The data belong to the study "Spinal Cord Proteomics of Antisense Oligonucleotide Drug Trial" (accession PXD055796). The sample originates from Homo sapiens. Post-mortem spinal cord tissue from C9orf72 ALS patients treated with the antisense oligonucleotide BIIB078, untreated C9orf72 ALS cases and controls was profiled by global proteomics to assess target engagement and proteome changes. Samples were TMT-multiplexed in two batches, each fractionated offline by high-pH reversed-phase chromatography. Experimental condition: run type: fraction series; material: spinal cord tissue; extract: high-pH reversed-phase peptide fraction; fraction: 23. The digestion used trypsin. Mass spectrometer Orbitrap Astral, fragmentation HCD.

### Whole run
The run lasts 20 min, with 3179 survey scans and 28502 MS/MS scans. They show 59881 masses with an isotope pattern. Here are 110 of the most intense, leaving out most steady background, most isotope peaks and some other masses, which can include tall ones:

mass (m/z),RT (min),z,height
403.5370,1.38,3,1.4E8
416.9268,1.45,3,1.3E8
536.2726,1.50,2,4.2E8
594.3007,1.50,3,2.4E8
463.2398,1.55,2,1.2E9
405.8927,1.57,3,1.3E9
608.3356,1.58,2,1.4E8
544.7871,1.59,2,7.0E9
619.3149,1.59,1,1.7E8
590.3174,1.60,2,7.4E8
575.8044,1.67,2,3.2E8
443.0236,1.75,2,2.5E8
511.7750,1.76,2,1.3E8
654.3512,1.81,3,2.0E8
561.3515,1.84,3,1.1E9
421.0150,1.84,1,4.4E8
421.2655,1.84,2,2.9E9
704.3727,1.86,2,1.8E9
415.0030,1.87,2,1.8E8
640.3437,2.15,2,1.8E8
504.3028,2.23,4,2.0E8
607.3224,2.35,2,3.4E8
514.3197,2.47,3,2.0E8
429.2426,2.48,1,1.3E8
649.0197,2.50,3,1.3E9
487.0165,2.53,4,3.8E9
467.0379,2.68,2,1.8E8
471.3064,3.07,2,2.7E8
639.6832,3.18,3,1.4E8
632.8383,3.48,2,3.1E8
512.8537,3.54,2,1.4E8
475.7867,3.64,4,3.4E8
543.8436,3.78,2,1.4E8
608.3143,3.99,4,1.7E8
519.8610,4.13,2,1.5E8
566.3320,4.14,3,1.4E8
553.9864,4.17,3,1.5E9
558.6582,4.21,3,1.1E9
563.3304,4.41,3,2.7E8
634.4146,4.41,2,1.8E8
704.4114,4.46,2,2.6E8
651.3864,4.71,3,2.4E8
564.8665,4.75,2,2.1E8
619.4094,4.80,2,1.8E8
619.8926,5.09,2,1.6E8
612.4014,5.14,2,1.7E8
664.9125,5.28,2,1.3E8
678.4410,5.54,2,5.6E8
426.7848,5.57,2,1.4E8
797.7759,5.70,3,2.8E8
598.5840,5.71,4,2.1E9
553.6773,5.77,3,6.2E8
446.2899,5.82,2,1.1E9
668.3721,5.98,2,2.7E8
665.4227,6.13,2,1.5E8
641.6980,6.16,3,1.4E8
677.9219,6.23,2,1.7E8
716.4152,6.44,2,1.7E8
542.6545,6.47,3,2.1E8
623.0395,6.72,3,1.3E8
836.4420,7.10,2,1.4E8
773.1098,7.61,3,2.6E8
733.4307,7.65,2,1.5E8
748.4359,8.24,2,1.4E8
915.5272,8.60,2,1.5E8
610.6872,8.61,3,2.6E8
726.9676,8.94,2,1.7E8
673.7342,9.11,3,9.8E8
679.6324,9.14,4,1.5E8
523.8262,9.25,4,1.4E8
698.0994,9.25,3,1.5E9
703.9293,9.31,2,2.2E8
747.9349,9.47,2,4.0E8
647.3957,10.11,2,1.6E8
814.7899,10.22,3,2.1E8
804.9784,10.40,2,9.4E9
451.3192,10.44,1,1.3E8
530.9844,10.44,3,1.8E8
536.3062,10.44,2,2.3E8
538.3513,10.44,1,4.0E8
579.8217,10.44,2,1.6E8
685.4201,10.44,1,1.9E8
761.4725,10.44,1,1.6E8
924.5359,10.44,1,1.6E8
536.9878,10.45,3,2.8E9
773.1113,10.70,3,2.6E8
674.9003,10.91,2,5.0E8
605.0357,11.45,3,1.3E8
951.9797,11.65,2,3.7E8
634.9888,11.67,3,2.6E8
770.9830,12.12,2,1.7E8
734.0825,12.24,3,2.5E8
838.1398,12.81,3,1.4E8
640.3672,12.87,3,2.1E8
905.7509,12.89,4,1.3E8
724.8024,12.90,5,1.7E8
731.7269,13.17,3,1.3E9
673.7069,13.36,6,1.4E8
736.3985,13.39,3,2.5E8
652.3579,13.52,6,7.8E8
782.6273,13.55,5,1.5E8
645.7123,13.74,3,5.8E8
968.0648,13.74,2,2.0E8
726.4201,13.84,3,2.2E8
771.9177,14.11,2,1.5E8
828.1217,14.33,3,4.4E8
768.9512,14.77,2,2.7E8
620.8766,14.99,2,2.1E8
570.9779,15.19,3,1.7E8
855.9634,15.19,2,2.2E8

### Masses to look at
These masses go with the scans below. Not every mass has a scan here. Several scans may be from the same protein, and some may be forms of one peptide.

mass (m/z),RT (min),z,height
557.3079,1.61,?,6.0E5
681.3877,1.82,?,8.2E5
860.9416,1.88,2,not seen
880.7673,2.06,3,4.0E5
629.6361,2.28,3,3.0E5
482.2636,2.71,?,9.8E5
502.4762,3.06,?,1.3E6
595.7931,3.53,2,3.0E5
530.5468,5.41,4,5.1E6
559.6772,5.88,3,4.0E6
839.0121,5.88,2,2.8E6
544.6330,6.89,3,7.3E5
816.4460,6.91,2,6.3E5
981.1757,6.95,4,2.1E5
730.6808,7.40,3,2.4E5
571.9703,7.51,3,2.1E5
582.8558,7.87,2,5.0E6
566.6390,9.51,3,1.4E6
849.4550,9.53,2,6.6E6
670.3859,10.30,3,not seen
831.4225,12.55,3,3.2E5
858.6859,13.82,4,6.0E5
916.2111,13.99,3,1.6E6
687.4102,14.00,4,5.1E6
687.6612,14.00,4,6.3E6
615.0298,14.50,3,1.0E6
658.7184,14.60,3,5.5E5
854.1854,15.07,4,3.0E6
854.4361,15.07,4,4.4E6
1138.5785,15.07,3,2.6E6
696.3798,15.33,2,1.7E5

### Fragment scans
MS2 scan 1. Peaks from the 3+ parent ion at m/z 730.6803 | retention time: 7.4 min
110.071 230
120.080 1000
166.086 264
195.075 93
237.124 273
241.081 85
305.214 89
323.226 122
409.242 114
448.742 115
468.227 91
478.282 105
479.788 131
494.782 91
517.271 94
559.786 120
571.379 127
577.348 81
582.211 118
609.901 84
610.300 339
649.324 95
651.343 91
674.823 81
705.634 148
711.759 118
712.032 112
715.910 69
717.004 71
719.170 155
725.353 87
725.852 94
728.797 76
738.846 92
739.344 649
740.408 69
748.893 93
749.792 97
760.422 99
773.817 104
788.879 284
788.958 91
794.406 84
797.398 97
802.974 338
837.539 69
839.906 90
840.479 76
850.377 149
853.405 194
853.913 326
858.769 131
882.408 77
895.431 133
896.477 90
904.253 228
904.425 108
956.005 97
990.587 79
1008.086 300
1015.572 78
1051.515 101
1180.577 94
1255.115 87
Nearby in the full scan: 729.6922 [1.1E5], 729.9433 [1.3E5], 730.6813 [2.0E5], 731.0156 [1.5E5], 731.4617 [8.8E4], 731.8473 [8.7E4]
Best candidate: [+304.2071]-PEEVHHGEEEVETFAF [confident]
Annotated peaks: 120.080 is F immonium, 739.344 is b10(2+), 610.300 is b8(2+), 853.913 is b12(2+) M+1, 788.879 is b11(2+), 237.124 is y2, 166.086 is y1, 110.071 is H immonium, 853.405 is b12(2+), 448.742 is b5(2+), 517.271 is b6(2+), 896.477 is b5, 305.214 is whole tag, 674.823 is b9(2+)

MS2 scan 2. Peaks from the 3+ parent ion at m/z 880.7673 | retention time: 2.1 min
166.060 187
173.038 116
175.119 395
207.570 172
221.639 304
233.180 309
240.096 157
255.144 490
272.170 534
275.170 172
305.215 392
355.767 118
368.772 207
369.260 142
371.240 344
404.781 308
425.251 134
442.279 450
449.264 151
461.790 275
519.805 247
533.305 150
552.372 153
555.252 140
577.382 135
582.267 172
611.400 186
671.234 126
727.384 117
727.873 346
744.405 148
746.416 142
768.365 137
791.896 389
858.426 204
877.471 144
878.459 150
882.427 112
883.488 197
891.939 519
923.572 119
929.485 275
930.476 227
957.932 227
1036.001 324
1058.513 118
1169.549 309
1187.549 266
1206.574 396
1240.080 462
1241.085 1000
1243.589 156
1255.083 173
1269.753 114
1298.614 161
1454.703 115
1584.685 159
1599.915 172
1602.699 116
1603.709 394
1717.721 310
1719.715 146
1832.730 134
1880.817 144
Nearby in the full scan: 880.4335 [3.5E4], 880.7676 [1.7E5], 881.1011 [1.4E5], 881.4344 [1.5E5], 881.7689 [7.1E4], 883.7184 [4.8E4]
Best candidate: [+304.2071]-K[+304.2071]AN[+0.9840]DGEGGDEEAGTEEAVPR [confident]
Annotated peaks: 272.170 is y2, 891.939 is b12(2+), 255.144 is y2-17, 442.279 is y4, 175.119 is y1, 305.215 is whole tag, 791.896 is b10(2+), 371.240 is y3, 1717.721 is y17, 1169.549 is y11-18, 404.781 is b2(2+), 221.639 is y4(2+), 929.485 is y9, 1187.549 is y11, 519.805 is b4(2+), 858.426 is y8, 1584.685 is y16-18, 369.260 is b1(2+), 425.251 is y4-17, 1832.730 is y18, 923.572 is b3, 1058.513 is y10, 727.384 is b9(2+), 1602.699 is y16

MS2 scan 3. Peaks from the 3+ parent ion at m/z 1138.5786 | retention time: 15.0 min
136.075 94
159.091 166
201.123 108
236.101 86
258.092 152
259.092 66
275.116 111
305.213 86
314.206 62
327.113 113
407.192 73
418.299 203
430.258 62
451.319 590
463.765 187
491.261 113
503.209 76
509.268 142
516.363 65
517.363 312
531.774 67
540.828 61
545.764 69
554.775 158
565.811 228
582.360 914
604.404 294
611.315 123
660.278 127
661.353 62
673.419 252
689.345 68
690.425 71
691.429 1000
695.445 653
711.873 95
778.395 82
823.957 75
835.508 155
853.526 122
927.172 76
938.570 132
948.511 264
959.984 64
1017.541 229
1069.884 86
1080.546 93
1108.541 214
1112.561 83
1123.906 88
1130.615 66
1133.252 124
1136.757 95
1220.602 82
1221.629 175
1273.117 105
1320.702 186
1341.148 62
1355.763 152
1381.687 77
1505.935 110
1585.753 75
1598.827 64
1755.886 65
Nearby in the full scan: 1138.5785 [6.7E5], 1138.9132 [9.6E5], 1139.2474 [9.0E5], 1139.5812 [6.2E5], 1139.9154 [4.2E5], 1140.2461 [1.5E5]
Best candidate: [+304.2071]-LVSSPC[+57.0215]C[+57.0215]IVTSTYGWTAN[+0.9840]MERIMK[+304.2071] [fairly confident] / [+304.2071]-LVSSPC[+57.0215]C[+57.0215]IVTSTYGWTANMERIMK[+304.2071] picked at isotope +1 [doubtful]
Deamidation and a 13C precursor both add about 1 Da.
Annotated peaks (first sequence): 691.429 is b4, 582.360 is y2, 695.445 is y3, 451.319 is y1, 517.363 is b2, 604.404 is b3, 948.511 is b6, 673.419 is b4-18, 1108.541 is b7, 418.299 is b1, 1320.702 is b9, 1221.629 is b8, 159.091 is W immonium, 258.092 is int. PC[+57.0215], 201.123 is int. VT, 136.075 is Y immonium, 1080.546 is a7, 305.213 is whole tag, 314.206 is int. IVT

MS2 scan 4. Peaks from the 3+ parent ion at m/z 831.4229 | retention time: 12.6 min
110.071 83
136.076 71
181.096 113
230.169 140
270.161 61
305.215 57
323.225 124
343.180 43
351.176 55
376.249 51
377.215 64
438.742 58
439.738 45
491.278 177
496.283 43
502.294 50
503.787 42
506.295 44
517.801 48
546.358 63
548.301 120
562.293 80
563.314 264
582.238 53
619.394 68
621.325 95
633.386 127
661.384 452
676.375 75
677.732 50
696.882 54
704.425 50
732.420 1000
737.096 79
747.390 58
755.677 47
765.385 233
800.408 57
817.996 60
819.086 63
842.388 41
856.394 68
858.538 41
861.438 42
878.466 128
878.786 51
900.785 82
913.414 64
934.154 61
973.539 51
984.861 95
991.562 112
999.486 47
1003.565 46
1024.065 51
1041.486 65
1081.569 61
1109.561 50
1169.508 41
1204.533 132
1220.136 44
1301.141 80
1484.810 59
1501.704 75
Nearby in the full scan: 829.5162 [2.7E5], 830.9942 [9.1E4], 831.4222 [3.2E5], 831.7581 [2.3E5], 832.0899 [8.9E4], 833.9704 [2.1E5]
Best candidate: [+304.2071]-SNGW[+15.9949]ILPTVYQGMYNATTR [fairly confident]
Annotated peaks: 563.314 is b3, 765.385 is b4, 1204.533 is y10, 878.466 is b5, 991.562 is b6, 562.293 is y5, 1501.704 is y13, 136.076 is Y immonium, 856.394 is y7, 1041.486 is y9, 913.414 is y8, 377.215 is y3, 305.215 is whole tag, 973.539 is b6-18, 506.295 is b2, 861.438 is b5-17

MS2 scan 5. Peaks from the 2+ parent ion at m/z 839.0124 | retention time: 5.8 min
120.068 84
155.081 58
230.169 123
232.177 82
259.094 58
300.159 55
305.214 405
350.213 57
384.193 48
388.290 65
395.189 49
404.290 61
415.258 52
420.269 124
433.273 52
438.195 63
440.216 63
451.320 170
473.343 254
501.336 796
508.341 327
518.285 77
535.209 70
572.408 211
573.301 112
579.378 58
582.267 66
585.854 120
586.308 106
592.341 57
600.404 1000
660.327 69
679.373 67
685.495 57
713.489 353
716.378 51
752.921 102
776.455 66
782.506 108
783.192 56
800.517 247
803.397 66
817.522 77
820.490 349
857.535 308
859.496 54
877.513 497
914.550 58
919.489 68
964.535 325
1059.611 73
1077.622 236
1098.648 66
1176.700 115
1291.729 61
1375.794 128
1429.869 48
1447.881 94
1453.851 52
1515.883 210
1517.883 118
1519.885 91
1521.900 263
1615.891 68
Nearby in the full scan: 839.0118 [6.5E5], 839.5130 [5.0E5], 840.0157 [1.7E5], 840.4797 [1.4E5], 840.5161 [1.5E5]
Best candidate: [+304.2071]-PVVLSGPSGAGK[+304.2071] [confident]
Annotated peaks: 600.404 is b3, 501.336 is b2, 877.513 is y7, 305.214 is whole tag, 713.489 is b4, 820.490 is y6, 508.341 is y2, 964.535 is y8, 857.535 is b6, 473.343 is a2, 800.517 is b5, 1077.622 is y9, 572.408 is a3, 451.320 is y1, 1176.700 is y10, 782.506 is b5-18, 1059.611 is y9-18, 1098.648 is b9, 579.378 is y3, 155.081 is int. GP, 685.495 is a4, 859.496 is y7-18

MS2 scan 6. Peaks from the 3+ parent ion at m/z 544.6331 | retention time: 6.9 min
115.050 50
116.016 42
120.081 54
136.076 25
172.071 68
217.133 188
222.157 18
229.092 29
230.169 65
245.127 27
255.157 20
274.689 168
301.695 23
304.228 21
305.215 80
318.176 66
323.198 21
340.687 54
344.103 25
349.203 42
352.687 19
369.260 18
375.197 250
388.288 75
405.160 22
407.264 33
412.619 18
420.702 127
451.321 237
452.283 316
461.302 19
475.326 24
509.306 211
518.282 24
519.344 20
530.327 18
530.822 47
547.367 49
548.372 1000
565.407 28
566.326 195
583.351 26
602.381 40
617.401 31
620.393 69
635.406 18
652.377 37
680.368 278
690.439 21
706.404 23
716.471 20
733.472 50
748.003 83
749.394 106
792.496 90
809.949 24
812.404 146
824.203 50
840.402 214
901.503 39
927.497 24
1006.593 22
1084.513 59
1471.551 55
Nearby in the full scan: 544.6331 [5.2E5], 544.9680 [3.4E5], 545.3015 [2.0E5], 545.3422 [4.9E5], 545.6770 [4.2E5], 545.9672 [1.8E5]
Best candidate: [+304.2071]-FGGNC[+57.0215]PFPK[+304.2071] [confident]
Annotated peaks: 548.372 is y2, 452.283 is b1, 680.368 is b4, 451.321 is y1, 840.402 is b5, 509.306 is b2, 566.326 is b3, 217.133 is int. PF-28, 274.689 is y2(2+), 812.404 is a5, 792.496 is y4, 305.215 is whole tag, 172.071 is int. GN, 1084.513 is b7, 120.081 is F immonium, 115.050 is int. GG, 652.377 is a4, 229.092 is int. GGN, 245.127 is int. PF, 405.160 is int. C[+57.0215]PF

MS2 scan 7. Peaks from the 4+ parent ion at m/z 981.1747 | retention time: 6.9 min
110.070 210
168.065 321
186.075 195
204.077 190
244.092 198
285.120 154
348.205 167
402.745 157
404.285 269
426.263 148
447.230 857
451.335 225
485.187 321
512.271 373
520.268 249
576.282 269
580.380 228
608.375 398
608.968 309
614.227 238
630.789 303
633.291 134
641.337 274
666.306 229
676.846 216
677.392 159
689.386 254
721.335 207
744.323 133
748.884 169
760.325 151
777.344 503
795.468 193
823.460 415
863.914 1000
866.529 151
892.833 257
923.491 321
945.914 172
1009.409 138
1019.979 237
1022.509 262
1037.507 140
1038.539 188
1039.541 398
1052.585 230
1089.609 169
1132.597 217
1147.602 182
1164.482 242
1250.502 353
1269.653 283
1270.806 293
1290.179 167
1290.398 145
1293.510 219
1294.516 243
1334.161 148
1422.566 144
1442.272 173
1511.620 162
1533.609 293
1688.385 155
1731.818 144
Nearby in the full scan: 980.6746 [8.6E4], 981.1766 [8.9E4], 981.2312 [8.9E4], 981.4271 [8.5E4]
Best candidate: [+304.2071]-VGFSQSEMVTGEGSPSPEEEEEEEEEGSGEGASGR picked at isotope +2 [fairly confident]
Annotated peaks: 447.230 is y5, 777.344 is y9, 823.460 is b5, 608.375 is b3, 1039.541 is b7, 485.187 is int. PEEE, 1533.609 is y15-18, 1269.653 is b9, 404.285 is b1, 576.282 is y6, 1022.509 is b7-17, 1294.516 is y13 M+1, 1164.482 is y12, 580.380 is a3, 1293.510 is y13, 244.092 is int. GEG, 795.468 is a5, 677.392 is b4-18, 760.325 is y9-17, 1422.566 is y14, 1009.409 is y19-18(2+), 633.291 is y7

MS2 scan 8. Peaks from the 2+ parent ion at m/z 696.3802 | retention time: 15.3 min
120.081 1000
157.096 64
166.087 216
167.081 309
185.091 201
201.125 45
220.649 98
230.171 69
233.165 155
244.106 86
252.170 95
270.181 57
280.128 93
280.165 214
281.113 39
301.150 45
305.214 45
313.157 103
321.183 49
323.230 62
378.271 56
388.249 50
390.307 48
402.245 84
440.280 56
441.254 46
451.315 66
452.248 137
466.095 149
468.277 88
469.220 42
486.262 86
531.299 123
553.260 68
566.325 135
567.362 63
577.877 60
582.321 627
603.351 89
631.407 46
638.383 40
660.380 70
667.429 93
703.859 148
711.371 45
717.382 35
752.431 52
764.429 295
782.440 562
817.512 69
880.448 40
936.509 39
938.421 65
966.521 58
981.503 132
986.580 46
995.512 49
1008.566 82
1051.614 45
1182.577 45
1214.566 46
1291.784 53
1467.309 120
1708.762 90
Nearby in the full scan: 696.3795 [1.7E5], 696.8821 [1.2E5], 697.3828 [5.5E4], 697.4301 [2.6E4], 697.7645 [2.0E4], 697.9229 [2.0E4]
Best candidate: [+304.2071]-YNLSPSIFF [confident]
Annotated peaks: 120.081 is F immonium, 582.321 is b2, 782.440 is b4, 167.081 is int. SP-18, 764.429 is b4-18, 166.087 is y1, 185.091 is int. SP, 313.157 is y2, 468.277 is b1, 157.096 is int. SP-28, 966.521 is b6, 440.280 is a1, 305.214 is whole tag, 201.125 is int. LS

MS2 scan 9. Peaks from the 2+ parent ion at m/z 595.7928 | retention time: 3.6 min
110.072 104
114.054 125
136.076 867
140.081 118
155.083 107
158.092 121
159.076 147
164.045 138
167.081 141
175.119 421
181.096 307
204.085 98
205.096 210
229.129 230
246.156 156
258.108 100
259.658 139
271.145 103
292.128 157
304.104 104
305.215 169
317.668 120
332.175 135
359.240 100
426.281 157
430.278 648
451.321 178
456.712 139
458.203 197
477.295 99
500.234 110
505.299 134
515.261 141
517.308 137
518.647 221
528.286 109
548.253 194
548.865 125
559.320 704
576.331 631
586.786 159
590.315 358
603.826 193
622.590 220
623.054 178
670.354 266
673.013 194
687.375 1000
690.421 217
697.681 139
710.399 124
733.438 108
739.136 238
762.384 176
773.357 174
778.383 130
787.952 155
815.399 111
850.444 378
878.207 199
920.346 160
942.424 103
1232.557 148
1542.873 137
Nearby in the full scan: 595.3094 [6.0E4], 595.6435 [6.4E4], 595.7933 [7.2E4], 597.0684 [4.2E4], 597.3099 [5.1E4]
Best candidate: no reliable match

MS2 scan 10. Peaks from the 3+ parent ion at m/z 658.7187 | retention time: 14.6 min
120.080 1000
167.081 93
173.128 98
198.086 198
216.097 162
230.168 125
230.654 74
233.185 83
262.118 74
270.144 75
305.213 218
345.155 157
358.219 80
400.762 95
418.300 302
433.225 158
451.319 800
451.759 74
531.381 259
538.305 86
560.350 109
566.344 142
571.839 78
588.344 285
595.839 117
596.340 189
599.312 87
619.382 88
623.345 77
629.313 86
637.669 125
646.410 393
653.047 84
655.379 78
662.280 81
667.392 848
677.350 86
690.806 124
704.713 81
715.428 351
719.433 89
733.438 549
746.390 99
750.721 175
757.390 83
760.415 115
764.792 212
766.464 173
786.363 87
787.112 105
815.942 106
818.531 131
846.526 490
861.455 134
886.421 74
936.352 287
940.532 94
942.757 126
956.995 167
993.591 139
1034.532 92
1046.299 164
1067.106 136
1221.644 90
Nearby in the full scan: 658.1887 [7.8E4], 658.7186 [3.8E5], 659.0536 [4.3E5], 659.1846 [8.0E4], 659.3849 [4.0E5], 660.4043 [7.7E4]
Best candidate: [+304.2071]-IIDSLFNTVTDK[+304.2071] [confident]
Annotated peaks: 120.080 is F immonium, 667.392 is y3, 451.319 is y1, 733.438 is b4, 846.526 is b5, 646.410 is b3, 715.428 is b4-18, 418.300 is b1, 531.381 is b2, 305.213 is whole tag, 198.086 is int. NT-18, 766.464 is y4, 216.097 is int. NT, 566.344 is y2, 993.591 is b6, 818.531 is a5, 653.047 is parent-17(3+), 262.118 is int. FN

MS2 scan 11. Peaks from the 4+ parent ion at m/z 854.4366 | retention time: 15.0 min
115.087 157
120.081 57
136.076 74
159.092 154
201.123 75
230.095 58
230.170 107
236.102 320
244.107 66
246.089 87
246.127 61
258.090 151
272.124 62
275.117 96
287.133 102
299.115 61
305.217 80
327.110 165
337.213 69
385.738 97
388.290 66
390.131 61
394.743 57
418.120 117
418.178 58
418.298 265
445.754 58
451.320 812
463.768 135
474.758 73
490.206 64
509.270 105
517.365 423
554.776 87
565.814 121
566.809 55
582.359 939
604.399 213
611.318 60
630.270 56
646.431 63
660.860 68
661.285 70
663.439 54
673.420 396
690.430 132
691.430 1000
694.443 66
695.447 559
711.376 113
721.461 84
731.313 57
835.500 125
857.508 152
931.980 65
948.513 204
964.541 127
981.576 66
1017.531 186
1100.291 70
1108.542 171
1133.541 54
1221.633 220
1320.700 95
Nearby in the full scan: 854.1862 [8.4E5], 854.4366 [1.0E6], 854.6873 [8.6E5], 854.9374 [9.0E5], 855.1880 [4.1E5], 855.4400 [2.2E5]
Best candidate: [+304.2071]-LVSSPC[+57.0215]C[+57.0215]IVTSTYGWTAN[+0.9840]MERIMK[+304.2071] picked at isotope +1 [leaning] / [+304.2071]-LVSSPC[+57.0215]C[+57.0215]IVTSTYGWTANMERIMK[+304.2071] picked at isotope +2 [doubtful]
Deamidation and a 13C precursor both add about 1 Da.
Annotated peaks (first sequence): 691.430 is b4, 582.359 is y2, 451.320 is y1, 695.447 is y3, 517.365 is b2, 673.420 is b4-18, 418.298 is b1, 1221.633 is b8, 604.399 is b3, 948.513 is b6, 1108.542 is b7, 159.092 is W immonium, 258.090 is int. PC[+57.0215], 418.120 is int. PC[+57.0215]C[+57.0215], 1320.700 is b9, 305.217 is whole tag, 201.123 is int. VT, 136.076 is Y immonium, 244.107 is int. GW, 272.124 is int. SSP, 230.095 is int. PC[+57.0215]-28, 630.270 is int. PC[+57.0215]C[+57.0215]IV, 663.439 is a4

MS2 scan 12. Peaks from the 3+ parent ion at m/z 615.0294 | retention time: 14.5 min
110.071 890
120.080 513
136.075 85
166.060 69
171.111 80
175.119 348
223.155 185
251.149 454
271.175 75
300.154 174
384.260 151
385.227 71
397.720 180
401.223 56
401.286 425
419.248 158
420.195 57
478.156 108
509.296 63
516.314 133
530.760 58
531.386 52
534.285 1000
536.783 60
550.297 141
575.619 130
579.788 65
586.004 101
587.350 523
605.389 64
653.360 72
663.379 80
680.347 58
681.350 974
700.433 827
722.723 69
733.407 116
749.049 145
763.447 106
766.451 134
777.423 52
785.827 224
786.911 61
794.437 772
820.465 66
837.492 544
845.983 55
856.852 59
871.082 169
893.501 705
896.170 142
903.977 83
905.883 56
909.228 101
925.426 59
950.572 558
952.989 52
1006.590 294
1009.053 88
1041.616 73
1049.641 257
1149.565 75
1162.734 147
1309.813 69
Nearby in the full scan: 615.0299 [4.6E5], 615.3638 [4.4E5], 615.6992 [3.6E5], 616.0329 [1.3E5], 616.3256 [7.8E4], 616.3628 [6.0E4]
Best candidate: [+304.2071]-NDFLVLHLADLIR [confident]
Annotated peaks: 534.285 is b2, 681.350 is b3, 110.071 is H immonium, 700.433 is y6, 794.437 is b4, 893.501 is b5, 950.572 is y8, 837.492 is y7, 587.350 is y5, 120.080 is F immonium, 251.149 is int. LH, 401.286 is y3, 175.119 is y1, 1006.590 is b6, 1049.641 is y9, 223.155 is int. LH-28, 300.154 is int. LAD, 419.248 is y7(2+), 384.260 is y3-17, 1162.734 is y10, 516.314 is y4, 271.175 is y2-17, 653.360 is a3, 1309.813 is y11, 820.465 is y7-17

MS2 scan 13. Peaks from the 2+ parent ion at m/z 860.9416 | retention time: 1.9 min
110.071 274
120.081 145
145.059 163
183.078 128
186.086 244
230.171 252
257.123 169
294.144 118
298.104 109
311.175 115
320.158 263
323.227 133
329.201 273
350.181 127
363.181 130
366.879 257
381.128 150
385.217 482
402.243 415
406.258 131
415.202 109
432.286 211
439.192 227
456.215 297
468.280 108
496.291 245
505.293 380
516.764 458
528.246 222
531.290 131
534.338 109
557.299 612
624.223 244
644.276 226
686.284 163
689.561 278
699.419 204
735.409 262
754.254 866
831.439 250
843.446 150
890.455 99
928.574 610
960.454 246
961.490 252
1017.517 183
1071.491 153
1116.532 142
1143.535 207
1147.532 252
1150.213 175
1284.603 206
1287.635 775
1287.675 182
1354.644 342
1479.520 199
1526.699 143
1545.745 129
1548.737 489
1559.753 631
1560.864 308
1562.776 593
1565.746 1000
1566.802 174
Best candidate: [+304.2071]-EAQAGEAATGEGGLR [fairly confident]
Annotated peaks: 1287.635 is y14, 385.217 is y4-17, 402.243 is y4, 505.293 is b2, 961.490 is b7, 831.439 is y9, 1071.491 is y12-17, 1116.532 is b9-17, 406.258 is a1, 531.290 is y5, 890.455 is b6

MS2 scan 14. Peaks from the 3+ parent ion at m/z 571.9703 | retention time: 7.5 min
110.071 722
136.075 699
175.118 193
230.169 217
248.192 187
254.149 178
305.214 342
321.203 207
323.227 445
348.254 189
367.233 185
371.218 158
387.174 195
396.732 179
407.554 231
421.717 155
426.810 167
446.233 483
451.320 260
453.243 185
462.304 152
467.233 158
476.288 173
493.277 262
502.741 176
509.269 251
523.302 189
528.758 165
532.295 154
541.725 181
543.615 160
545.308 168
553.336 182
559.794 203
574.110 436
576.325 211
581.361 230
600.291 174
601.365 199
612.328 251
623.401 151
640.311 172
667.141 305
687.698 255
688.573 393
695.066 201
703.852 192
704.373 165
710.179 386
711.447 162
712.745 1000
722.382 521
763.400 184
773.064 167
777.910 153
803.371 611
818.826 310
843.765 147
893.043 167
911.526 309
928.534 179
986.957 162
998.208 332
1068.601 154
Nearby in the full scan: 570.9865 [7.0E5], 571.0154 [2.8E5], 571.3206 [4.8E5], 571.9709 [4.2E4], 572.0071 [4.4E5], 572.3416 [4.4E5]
Best candidate: [+304.2071]-M[+15.9949]GMYPGVLVPSSR [leaning] / [+304.2071]-MGM[+15.9949]YPGVLVPSSR [doubtful]
The doubt is over which residue is modified.
Annotated peaks (first sequence): 136.075 is Y immonium, 803.371 is b4, 446.233 is y4, 305.214 is whole tag, 911.526 is y9, 509.269 is b2, 175.118 is y1, 640.311 is b3

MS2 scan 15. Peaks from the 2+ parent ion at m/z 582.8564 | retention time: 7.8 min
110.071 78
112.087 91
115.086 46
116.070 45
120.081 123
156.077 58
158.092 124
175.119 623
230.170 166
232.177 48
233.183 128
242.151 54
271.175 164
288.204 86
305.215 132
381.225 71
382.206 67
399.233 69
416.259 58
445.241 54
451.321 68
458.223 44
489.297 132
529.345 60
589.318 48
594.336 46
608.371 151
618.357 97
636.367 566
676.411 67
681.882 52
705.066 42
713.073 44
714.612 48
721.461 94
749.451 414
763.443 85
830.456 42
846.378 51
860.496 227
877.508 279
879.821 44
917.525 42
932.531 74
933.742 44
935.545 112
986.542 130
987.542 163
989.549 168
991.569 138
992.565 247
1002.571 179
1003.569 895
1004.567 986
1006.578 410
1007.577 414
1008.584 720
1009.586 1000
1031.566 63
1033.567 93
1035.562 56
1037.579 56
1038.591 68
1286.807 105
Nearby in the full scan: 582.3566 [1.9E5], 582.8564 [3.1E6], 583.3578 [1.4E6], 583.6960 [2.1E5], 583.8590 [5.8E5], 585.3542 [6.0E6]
Best candidate: [+304.2071]-PSFLQLR [tentative] / [+304.2071]-PSFIQIR [tentative]
These differ only by I and L, which have the same mass.
Annotated peaks (first sequence): 175.119 is y1, 636.367 is b3, 749.451 is b4, 877.508 is b5, 271.175 is y2-17, 608.371 is a3, 305.215 is whole tag, 489.297 is b2, 158.092 is y1-17, 120.081 is F immonium, 618.357 is b3-18, 112.087 is R-17 immonium, 288.204 is y2, 763.443 is y6, 399.233 is y3-17, 676.411 is y5, 529.345 is y4, 416.259 is y3

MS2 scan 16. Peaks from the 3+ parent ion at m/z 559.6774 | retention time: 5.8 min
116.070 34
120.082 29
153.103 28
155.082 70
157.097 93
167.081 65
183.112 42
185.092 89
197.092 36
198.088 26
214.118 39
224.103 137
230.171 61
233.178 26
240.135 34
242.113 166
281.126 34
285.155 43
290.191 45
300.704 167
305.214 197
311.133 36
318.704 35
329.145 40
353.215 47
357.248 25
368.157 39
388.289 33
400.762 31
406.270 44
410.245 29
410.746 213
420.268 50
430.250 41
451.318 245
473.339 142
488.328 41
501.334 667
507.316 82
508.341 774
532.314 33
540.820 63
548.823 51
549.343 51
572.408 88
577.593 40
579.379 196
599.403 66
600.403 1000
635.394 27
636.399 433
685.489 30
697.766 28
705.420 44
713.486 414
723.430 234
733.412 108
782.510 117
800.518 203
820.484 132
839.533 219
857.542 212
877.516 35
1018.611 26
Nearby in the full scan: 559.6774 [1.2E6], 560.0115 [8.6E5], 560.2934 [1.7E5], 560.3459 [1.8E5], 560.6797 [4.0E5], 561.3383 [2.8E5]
The same neutral mass as scan 5, at another charge and at about the same time. Recurring here: scan 5's b3, b4, b5, b6, y1, y2, y3 and y6.
Best candidate: [+304.2071]-PVVLSGPSGAGK[+304.2071] [confident]
Annotated peaks: 600.403 is b3, 508.341 is y2, 501.334 is b2, 636.399 is y4, 713.486 is b4, 451.318 is y1, 723.430 is y5, 839.533 is b6-18, 410.746 is y6(2+), 857.542 is b6, 800.518 is b5, 305.214 is whole tag, 579.379 is y3, 242.113 is int. SGP, 473.339 is a2, 224.103 is int. SGP-18, 820.484 is y6, 782.510 is b5-18, 157.097 is int. PS-28, 185.092 is int. PS, 572.408 is a3, 155.082 is int. GP, 167.081 is int. PS-18, 353.215 is y5-18(2+), 290.191 is y3(2+), 705.420 is y5-18, 430.250 is y7-18(2+), 329.145 is int. SGPS, 318.704 is y4(2+), 685.489 is a4

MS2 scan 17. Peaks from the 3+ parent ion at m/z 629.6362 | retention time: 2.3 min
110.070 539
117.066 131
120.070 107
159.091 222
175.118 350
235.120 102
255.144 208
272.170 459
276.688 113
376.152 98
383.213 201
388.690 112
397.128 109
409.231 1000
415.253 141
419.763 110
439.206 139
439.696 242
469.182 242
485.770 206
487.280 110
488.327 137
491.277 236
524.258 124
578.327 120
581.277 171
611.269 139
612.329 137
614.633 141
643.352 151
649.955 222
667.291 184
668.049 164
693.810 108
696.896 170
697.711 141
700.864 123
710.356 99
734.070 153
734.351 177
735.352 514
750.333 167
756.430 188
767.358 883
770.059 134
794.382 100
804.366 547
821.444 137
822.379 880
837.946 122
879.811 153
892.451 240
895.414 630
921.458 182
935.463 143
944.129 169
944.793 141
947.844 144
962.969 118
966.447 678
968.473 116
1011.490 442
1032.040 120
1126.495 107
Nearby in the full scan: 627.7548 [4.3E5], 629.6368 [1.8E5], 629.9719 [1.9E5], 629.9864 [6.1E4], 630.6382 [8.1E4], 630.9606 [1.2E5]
Best candidate: [+304.2071]-GEEDSVAQWGDHPR [confident]
Annotated peaks: 409.231 is y3, 767.358 is y6, 822.379 is b5, 966.447 is y8, 895.414 is y7, 804.366 is b5-18, 110.070 is H immonium, 735.352 is b4, 272.170 is y2, 175.118 is y1, 439.696 is y7-17(2+), 491.277 is b2, 159.091 is W immonium, 255.144 is y2-17, 581.277 is y5, 750.333 is y6-17, 439.206 is y7-18(2+), 524.258 is y4, 235.120 is int. HP, 794.382 is a5

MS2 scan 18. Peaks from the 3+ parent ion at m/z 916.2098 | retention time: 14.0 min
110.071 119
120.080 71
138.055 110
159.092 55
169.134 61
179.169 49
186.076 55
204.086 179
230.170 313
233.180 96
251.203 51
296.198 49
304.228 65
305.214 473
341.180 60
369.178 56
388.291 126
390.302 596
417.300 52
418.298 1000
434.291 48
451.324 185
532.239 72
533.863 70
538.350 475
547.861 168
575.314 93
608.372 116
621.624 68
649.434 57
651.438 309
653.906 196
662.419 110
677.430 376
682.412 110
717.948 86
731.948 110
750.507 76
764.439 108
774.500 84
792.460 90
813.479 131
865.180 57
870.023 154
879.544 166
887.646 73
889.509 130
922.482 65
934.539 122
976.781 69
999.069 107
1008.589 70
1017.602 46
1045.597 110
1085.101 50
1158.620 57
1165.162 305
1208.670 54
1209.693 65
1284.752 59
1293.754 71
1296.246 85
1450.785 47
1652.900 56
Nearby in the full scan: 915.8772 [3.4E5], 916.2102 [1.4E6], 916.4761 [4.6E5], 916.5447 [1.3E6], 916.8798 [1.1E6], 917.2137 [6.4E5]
Best candidate: [+304.2071]-IPFK[+304.2071]PDGVYIEEVLSK[+304.2071] [confident]
Annotated peaks: 418.298 is b1, 390.302 is a1, 538.350 is y2, 305.214 is whole tag, 677.430 is int. PFK[+304.2071], 651.438 is y3, 1165.162 is y15(2+), 653.906 is b6(2+), 451.324 is y1, 547.861 is b4(2+), 879.544 is y5, 870.023 is b10(2+), 813.479 is b9(2+), 889.509 is int. PFK[+304.2071]PD, 934.539 is b11(2+), 731.948 is b8(2+), 662.419 is b3, 682.412 is b7(2+), 999.069 is b12(2+), 792.460 is int. FK[+304.2071]PD, 750.507 is y4, 532.239 is int. PDGVY, 120.080 is F immonium, 1008.589 is y6, 1284.752 is y8, 1652.900 is y12, 369.178 is int. PDGV, 434.291 is y1-17

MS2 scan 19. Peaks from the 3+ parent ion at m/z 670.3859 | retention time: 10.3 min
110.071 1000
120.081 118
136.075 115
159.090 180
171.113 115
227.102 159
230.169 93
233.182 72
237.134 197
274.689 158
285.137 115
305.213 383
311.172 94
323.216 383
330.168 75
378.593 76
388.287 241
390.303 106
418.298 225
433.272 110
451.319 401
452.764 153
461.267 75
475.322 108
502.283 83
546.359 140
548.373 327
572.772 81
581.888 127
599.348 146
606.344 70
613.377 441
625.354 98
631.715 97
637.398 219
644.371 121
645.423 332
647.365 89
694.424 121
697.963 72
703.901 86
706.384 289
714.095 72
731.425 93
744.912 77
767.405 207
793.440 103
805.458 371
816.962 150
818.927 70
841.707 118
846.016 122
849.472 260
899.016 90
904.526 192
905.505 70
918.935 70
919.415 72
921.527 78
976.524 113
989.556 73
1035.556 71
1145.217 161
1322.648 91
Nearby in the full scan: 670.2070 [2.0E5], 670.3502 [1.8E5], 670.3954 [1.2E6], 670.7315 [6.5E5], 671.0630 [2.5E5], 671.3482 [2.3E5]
Best candidate: [+304.2071]-QIC[+57.0215]VVMLESPPK[+304.2071] [confident]
Annotated peaks: 451.319 is y1, 323.216 is y3(2+), 305.213 is whole tag, 805.458 is b4, 645.423 is y3, 548.373 is y2, 706.384 is b3, 904.526 is b5, 274.689 is y2(2+), 546.359 is b2, 433.272 is b1, 330.168 is int. LES, 1035.556 is b6

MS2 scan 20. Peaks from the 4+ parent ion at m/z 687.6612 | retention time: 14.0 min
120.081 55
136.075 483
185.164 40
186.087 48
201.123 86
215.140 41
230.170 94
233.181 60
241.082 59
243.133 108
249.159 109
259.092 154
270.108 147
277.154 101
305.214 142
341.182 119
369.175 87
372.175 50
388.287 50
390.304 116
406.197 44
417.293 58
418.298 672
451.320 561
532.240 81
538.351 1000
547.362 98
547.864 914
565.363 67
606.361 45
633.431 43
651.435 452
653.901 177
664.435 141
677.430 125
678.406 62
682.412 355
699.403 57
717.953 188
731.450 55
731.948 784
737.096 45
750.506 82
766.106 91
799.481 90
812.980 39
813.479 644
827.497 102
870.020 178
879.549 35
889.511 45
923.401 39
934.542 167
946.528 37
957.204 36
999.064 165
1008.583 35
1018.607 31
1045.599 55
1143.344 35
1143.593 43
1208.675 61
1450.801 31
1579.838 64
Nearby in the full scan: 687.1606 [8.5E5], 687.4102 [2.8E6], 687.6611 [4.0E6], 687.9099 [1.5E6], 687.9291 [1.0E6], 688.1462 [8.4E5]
Best candidate: [+304.2071]-IPFK[+304.2071]PDGVYIEEVLSK[+304.2071] picked at isotope +1 [confident]
Annotated peaks: 538.351 is y2, 547.864 is b4(2+), 731.948 is b8(2+), 418.298 is b1, 813.479 is b9(2+), 451.320 is y1, 136.075 is Y immonium, 651.435 is y3, 682.412 is b7(2+), 870.020 is b10(2+), 653.901 is b6(2+), 934.542 is b11(2+), 999.064 is b12(2+), 259.092 is int. EE, 270.108 is int. PDG, 305.214 is whole tag, 677.430 is int. PFK[+304.2071], 390.304 is a1, 249.159 is int. YI-28, 243.133 is int. IE, 277.154 is int. YI, 369.175 is int. PDGV, 201.123 is int. LS, 750.506 is y4, 532.240 is int. PDGVY, 241.082 is int. EE-18, 120.081 is F immonium, 372.175 is int. IEE, 889.511 is int. PFK[+304.2071]PD, 406.197 is int. YIE, 633.431 is y3-18, 215.140 is int. IE-28, 946.528 is int. PFK[+304.2071]PDG, 1008.583 is y6, 879.549 is y5

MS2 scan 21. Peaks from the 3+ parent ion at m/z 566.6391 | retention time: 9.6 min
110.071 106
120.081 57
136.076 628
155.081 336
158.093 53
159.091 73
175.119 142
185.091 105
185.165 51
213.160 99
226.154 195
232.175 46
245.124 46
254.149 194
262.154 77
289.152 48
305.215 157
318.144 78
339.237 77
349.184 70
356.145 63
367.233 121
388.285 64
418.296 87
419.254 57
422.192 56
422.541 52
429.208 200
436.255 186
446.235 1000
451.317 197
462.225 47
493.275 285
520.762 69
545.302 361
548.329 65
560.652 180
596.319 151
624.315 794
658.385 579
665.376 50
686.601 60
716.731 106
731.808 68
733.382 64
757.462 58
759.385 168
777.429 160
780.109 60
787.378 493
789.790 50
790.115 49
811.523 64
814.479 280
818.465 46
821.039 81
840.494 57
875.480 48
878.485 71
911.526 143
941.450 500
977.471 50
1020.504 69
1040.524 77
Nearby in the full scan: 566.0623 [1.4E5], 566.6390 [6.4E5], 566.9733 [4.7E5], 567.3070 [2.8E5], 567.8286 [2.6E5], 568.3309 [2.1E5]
Best candidate: [+304.2071]-MGMYPGVLVPSSR [confident]
Annotated peaks: 446.235 is y4, 624.315 is b3, 136.076 is Y immonium, 658.385 is y6, 941.450 is b6, 787.378 is b4, 545.302 is y5, 155.081 is int. PG, 493.275 is b2, 814.479 is y8, 429.208 is y4-17, 254.149 is int. PGV, 436.255 is b1, 759.385 is a4, 305.215 is whole tag, 596.319 is a3, 911.526 is y9, 175.119 is y1, 367.233 is int. PGVL, 185.091 is int. PS, 213.160 is int. VL, 318.144 is int. YPG, 1040.524 is b7, 262.154 is y2, 349.184 is y3, 757.462 is y7, 158.093 is y1-17, 185.165 is int. VL-28, 245.124 is y2-17

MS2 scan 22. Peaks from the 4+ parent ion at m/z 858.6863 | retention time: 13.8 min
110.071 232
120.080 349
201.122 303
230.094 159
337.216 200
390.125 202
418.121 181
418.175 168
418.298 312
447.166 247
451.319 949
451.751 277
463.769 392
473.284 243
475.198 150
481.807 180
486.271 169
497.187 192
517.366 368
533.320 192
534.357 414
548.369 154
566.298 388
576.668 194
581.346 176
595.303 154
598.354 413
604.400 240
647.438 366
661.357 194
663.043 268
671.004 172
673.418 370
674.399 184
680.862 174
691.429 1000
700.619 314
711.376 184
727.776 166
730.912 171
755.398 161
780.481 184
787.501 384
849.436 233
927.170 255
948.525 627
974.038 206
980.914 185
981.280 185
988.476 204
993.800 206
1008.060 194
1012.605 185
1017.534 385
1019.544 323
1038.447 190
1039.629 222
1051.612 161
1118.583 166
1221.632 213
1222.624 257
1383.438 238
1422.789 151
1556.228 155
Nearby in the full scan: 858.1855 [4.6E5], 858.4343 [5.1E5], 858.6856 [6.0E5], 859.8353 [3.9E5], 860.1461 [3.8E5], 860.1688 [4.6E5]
Best candidate: [+304.2071]-LVSSPC[+57.0215]C[+57.0215]IVTSTYGWTAN[+0.9840]MERIM[+15.9949]K[+304.2071] picked at isotope +2 [leaning] / [+304.2071]-LVSSPC[+57.0215]C[+57.0215]IVTSTYGWTANMERIM[+15.9949]K[+304.2071] picked at isotope +3 [doubtful]
Deamidation and a 13C precursor both add about 1 Da.
Annotated peaks (first sequence): 691.429 is b4, 451.319 is y1, 534.357 is y2-64, 598.354 is y2, 673.418 is b4-18, 517.366 is b2, 647.438 is y3-64, 418.298 is b1, 604.400 is b3, 1221.632 is b8, 418.121 is int. PC[+57.0215]C[+57.0215]

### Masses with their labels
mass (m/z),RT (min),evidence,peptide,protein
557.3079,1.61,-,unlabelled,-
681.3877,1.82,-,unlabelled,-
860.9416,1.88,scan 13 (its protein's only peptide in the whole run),[+304.2071]-EAQAGEAATGEGGLR,PRX (rests on one peptide)
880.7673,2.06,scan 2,[+304.2071]-K[+304.2071]AN[+0.9840]DGEGGDEEAGTEEAVPR,CDC42EP4
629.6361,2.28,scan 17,[+304.2071]-GEEDSVAQWGDHPR,KIAA1671
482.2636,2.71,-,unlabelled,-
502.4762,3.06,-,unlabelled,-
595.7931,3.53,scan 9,unlabelled,-
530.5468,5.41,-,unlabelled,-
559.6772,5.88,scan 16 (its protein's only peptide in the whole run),[+304.2071]-PVVLSGPSGAGK[+304.2071],GUK1 (rests on one peptide)
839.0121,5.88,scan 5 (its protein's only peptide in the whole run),[+304.2071]-PVVLSGPSGAGK[+304.2071],GUK1 (rests on one peptide)
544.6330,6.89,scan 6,[+304.2071]-FGGNC[+57.0215]PFPK[+304.2071],KIAA1671
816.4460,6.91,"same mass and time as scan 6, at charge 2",[+304.2071]-FGGNC[+57.0215]PFPK[+304.2071],KIAA1671
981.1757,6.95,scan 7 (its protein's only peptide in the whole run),[+304.2071]-VGFSQSEMVTGEGSPSPEEEEEEEEEGSGEGASGR picked at isotope +2,PRX (rests on one peptide)
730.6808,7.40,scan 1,[+304.2071]-PEEVHHGEEEVETFAF,HSP90AB1 (or a close relative)
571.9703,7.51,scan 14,[+304.2071]-M[+15.9949]GMYPGVLVPSSR (site uncertain),ARSA
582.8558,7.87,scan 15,[+304.2071]-PSFLQLR (I or L uncertain),CSK (or a close relative)
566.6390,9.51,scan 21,[+304.2071]-MGMYPGVLVPSSR,ARSA
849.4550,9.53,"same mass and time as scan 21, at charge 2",[+304.2071]-MGMYPGVLVPSSR,ARSA
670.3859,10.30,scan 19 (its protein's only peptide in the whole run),[+304.2071]-QIC[+57.0215]VVMLESPPK[+304.2071],PCBP3 (or a close relative) (rests on one peptide)
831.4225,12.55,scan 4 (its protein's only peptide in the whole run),[+304.2071]-SNGW[+15.9949]ILPTVYQGMYNATTR,AKR7A2 (rests on one peptide)
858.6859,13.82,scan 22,[+304.2071]-LVSSPC[+57.0215]C[+57.0215]IVTSTYGWTAN[+0.9840]MERIM[+15.9949]K[+304.2071] picked at isotope +2 (uncertain),HSP90AB1
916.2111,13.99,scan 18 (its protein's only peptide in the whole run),[+304.2071]-IPFK[+304.2071]PDGVYIEEVLSK[+304.2071],OGFRL1 (rests on one peptide)
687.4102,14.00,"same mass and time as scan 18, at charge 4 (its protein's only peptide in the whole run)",[+304.2071]-IPFK[+304.2071]PDGVYIEEVLSK[+304.2071],OGFRL1 (rests on one peptide)
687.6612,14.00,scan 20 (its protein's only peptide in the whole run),[+304.2071]-IPFK[+304.2071]PDGVYIEEVLSK[+304.2071] picked at isotope +1,OGFRL1 (rests on one peptide)
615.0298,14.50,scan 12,[+304.2071]-NDFLVLHLADLIR,HEATR5A
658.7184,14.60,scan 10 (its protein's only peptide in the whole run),[+304.2071]-IIDSLFNTVTDK[+304.2071],UGDH (rests on one peptide)
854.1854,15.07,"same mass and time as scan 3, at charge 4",[+304.2071]-LVSSPC[+57.0215]C[+57.0215]IVTSTYGWTAN[+0.9840]MERIMK[+304.2071],HSP90AB1
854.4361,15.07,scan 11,[+304.2071]-LVSSPC[+57.0215]C[+57.0215]IVTSTYGWTAN[+0.9840]MERIMK[+304.2071] picked at isotope +1 (uncertain),HSP90AB1
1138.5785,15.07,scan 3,[+304.2071]-LVSSPC[+57.0215]C[+57.0215]IVTSTYGWTAN[+0.9840]MERIMK[+304.2071],HSP90AB1
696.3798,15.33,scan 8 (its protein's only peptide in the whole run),[+304.2071]-YNLSPSIFF,SORD (rests on one peptide)

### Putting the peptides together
- Scans 1, 3, 11 and 22: 2 peptides of Heat shock protein HSP 90-beta (HSP90AB1, P08238). These scans cover residues 2-17 and 584-607 of its 724 residues. 1 of the peptides could also come from a close relative.
- Scans 6 and 17: 2 peptides of Uncharacterized protein KIAA1671 (KIAA1671, Q9BY89). These scans cover residues 813-821 and 1383-1396 of its 1806 residues.
- Scans 7 and 13: 2 peptides of Periaxin (PRX, Q9BXM0). These scans cover residues 1230-1244 and 1336-1370 of its 1461 residues.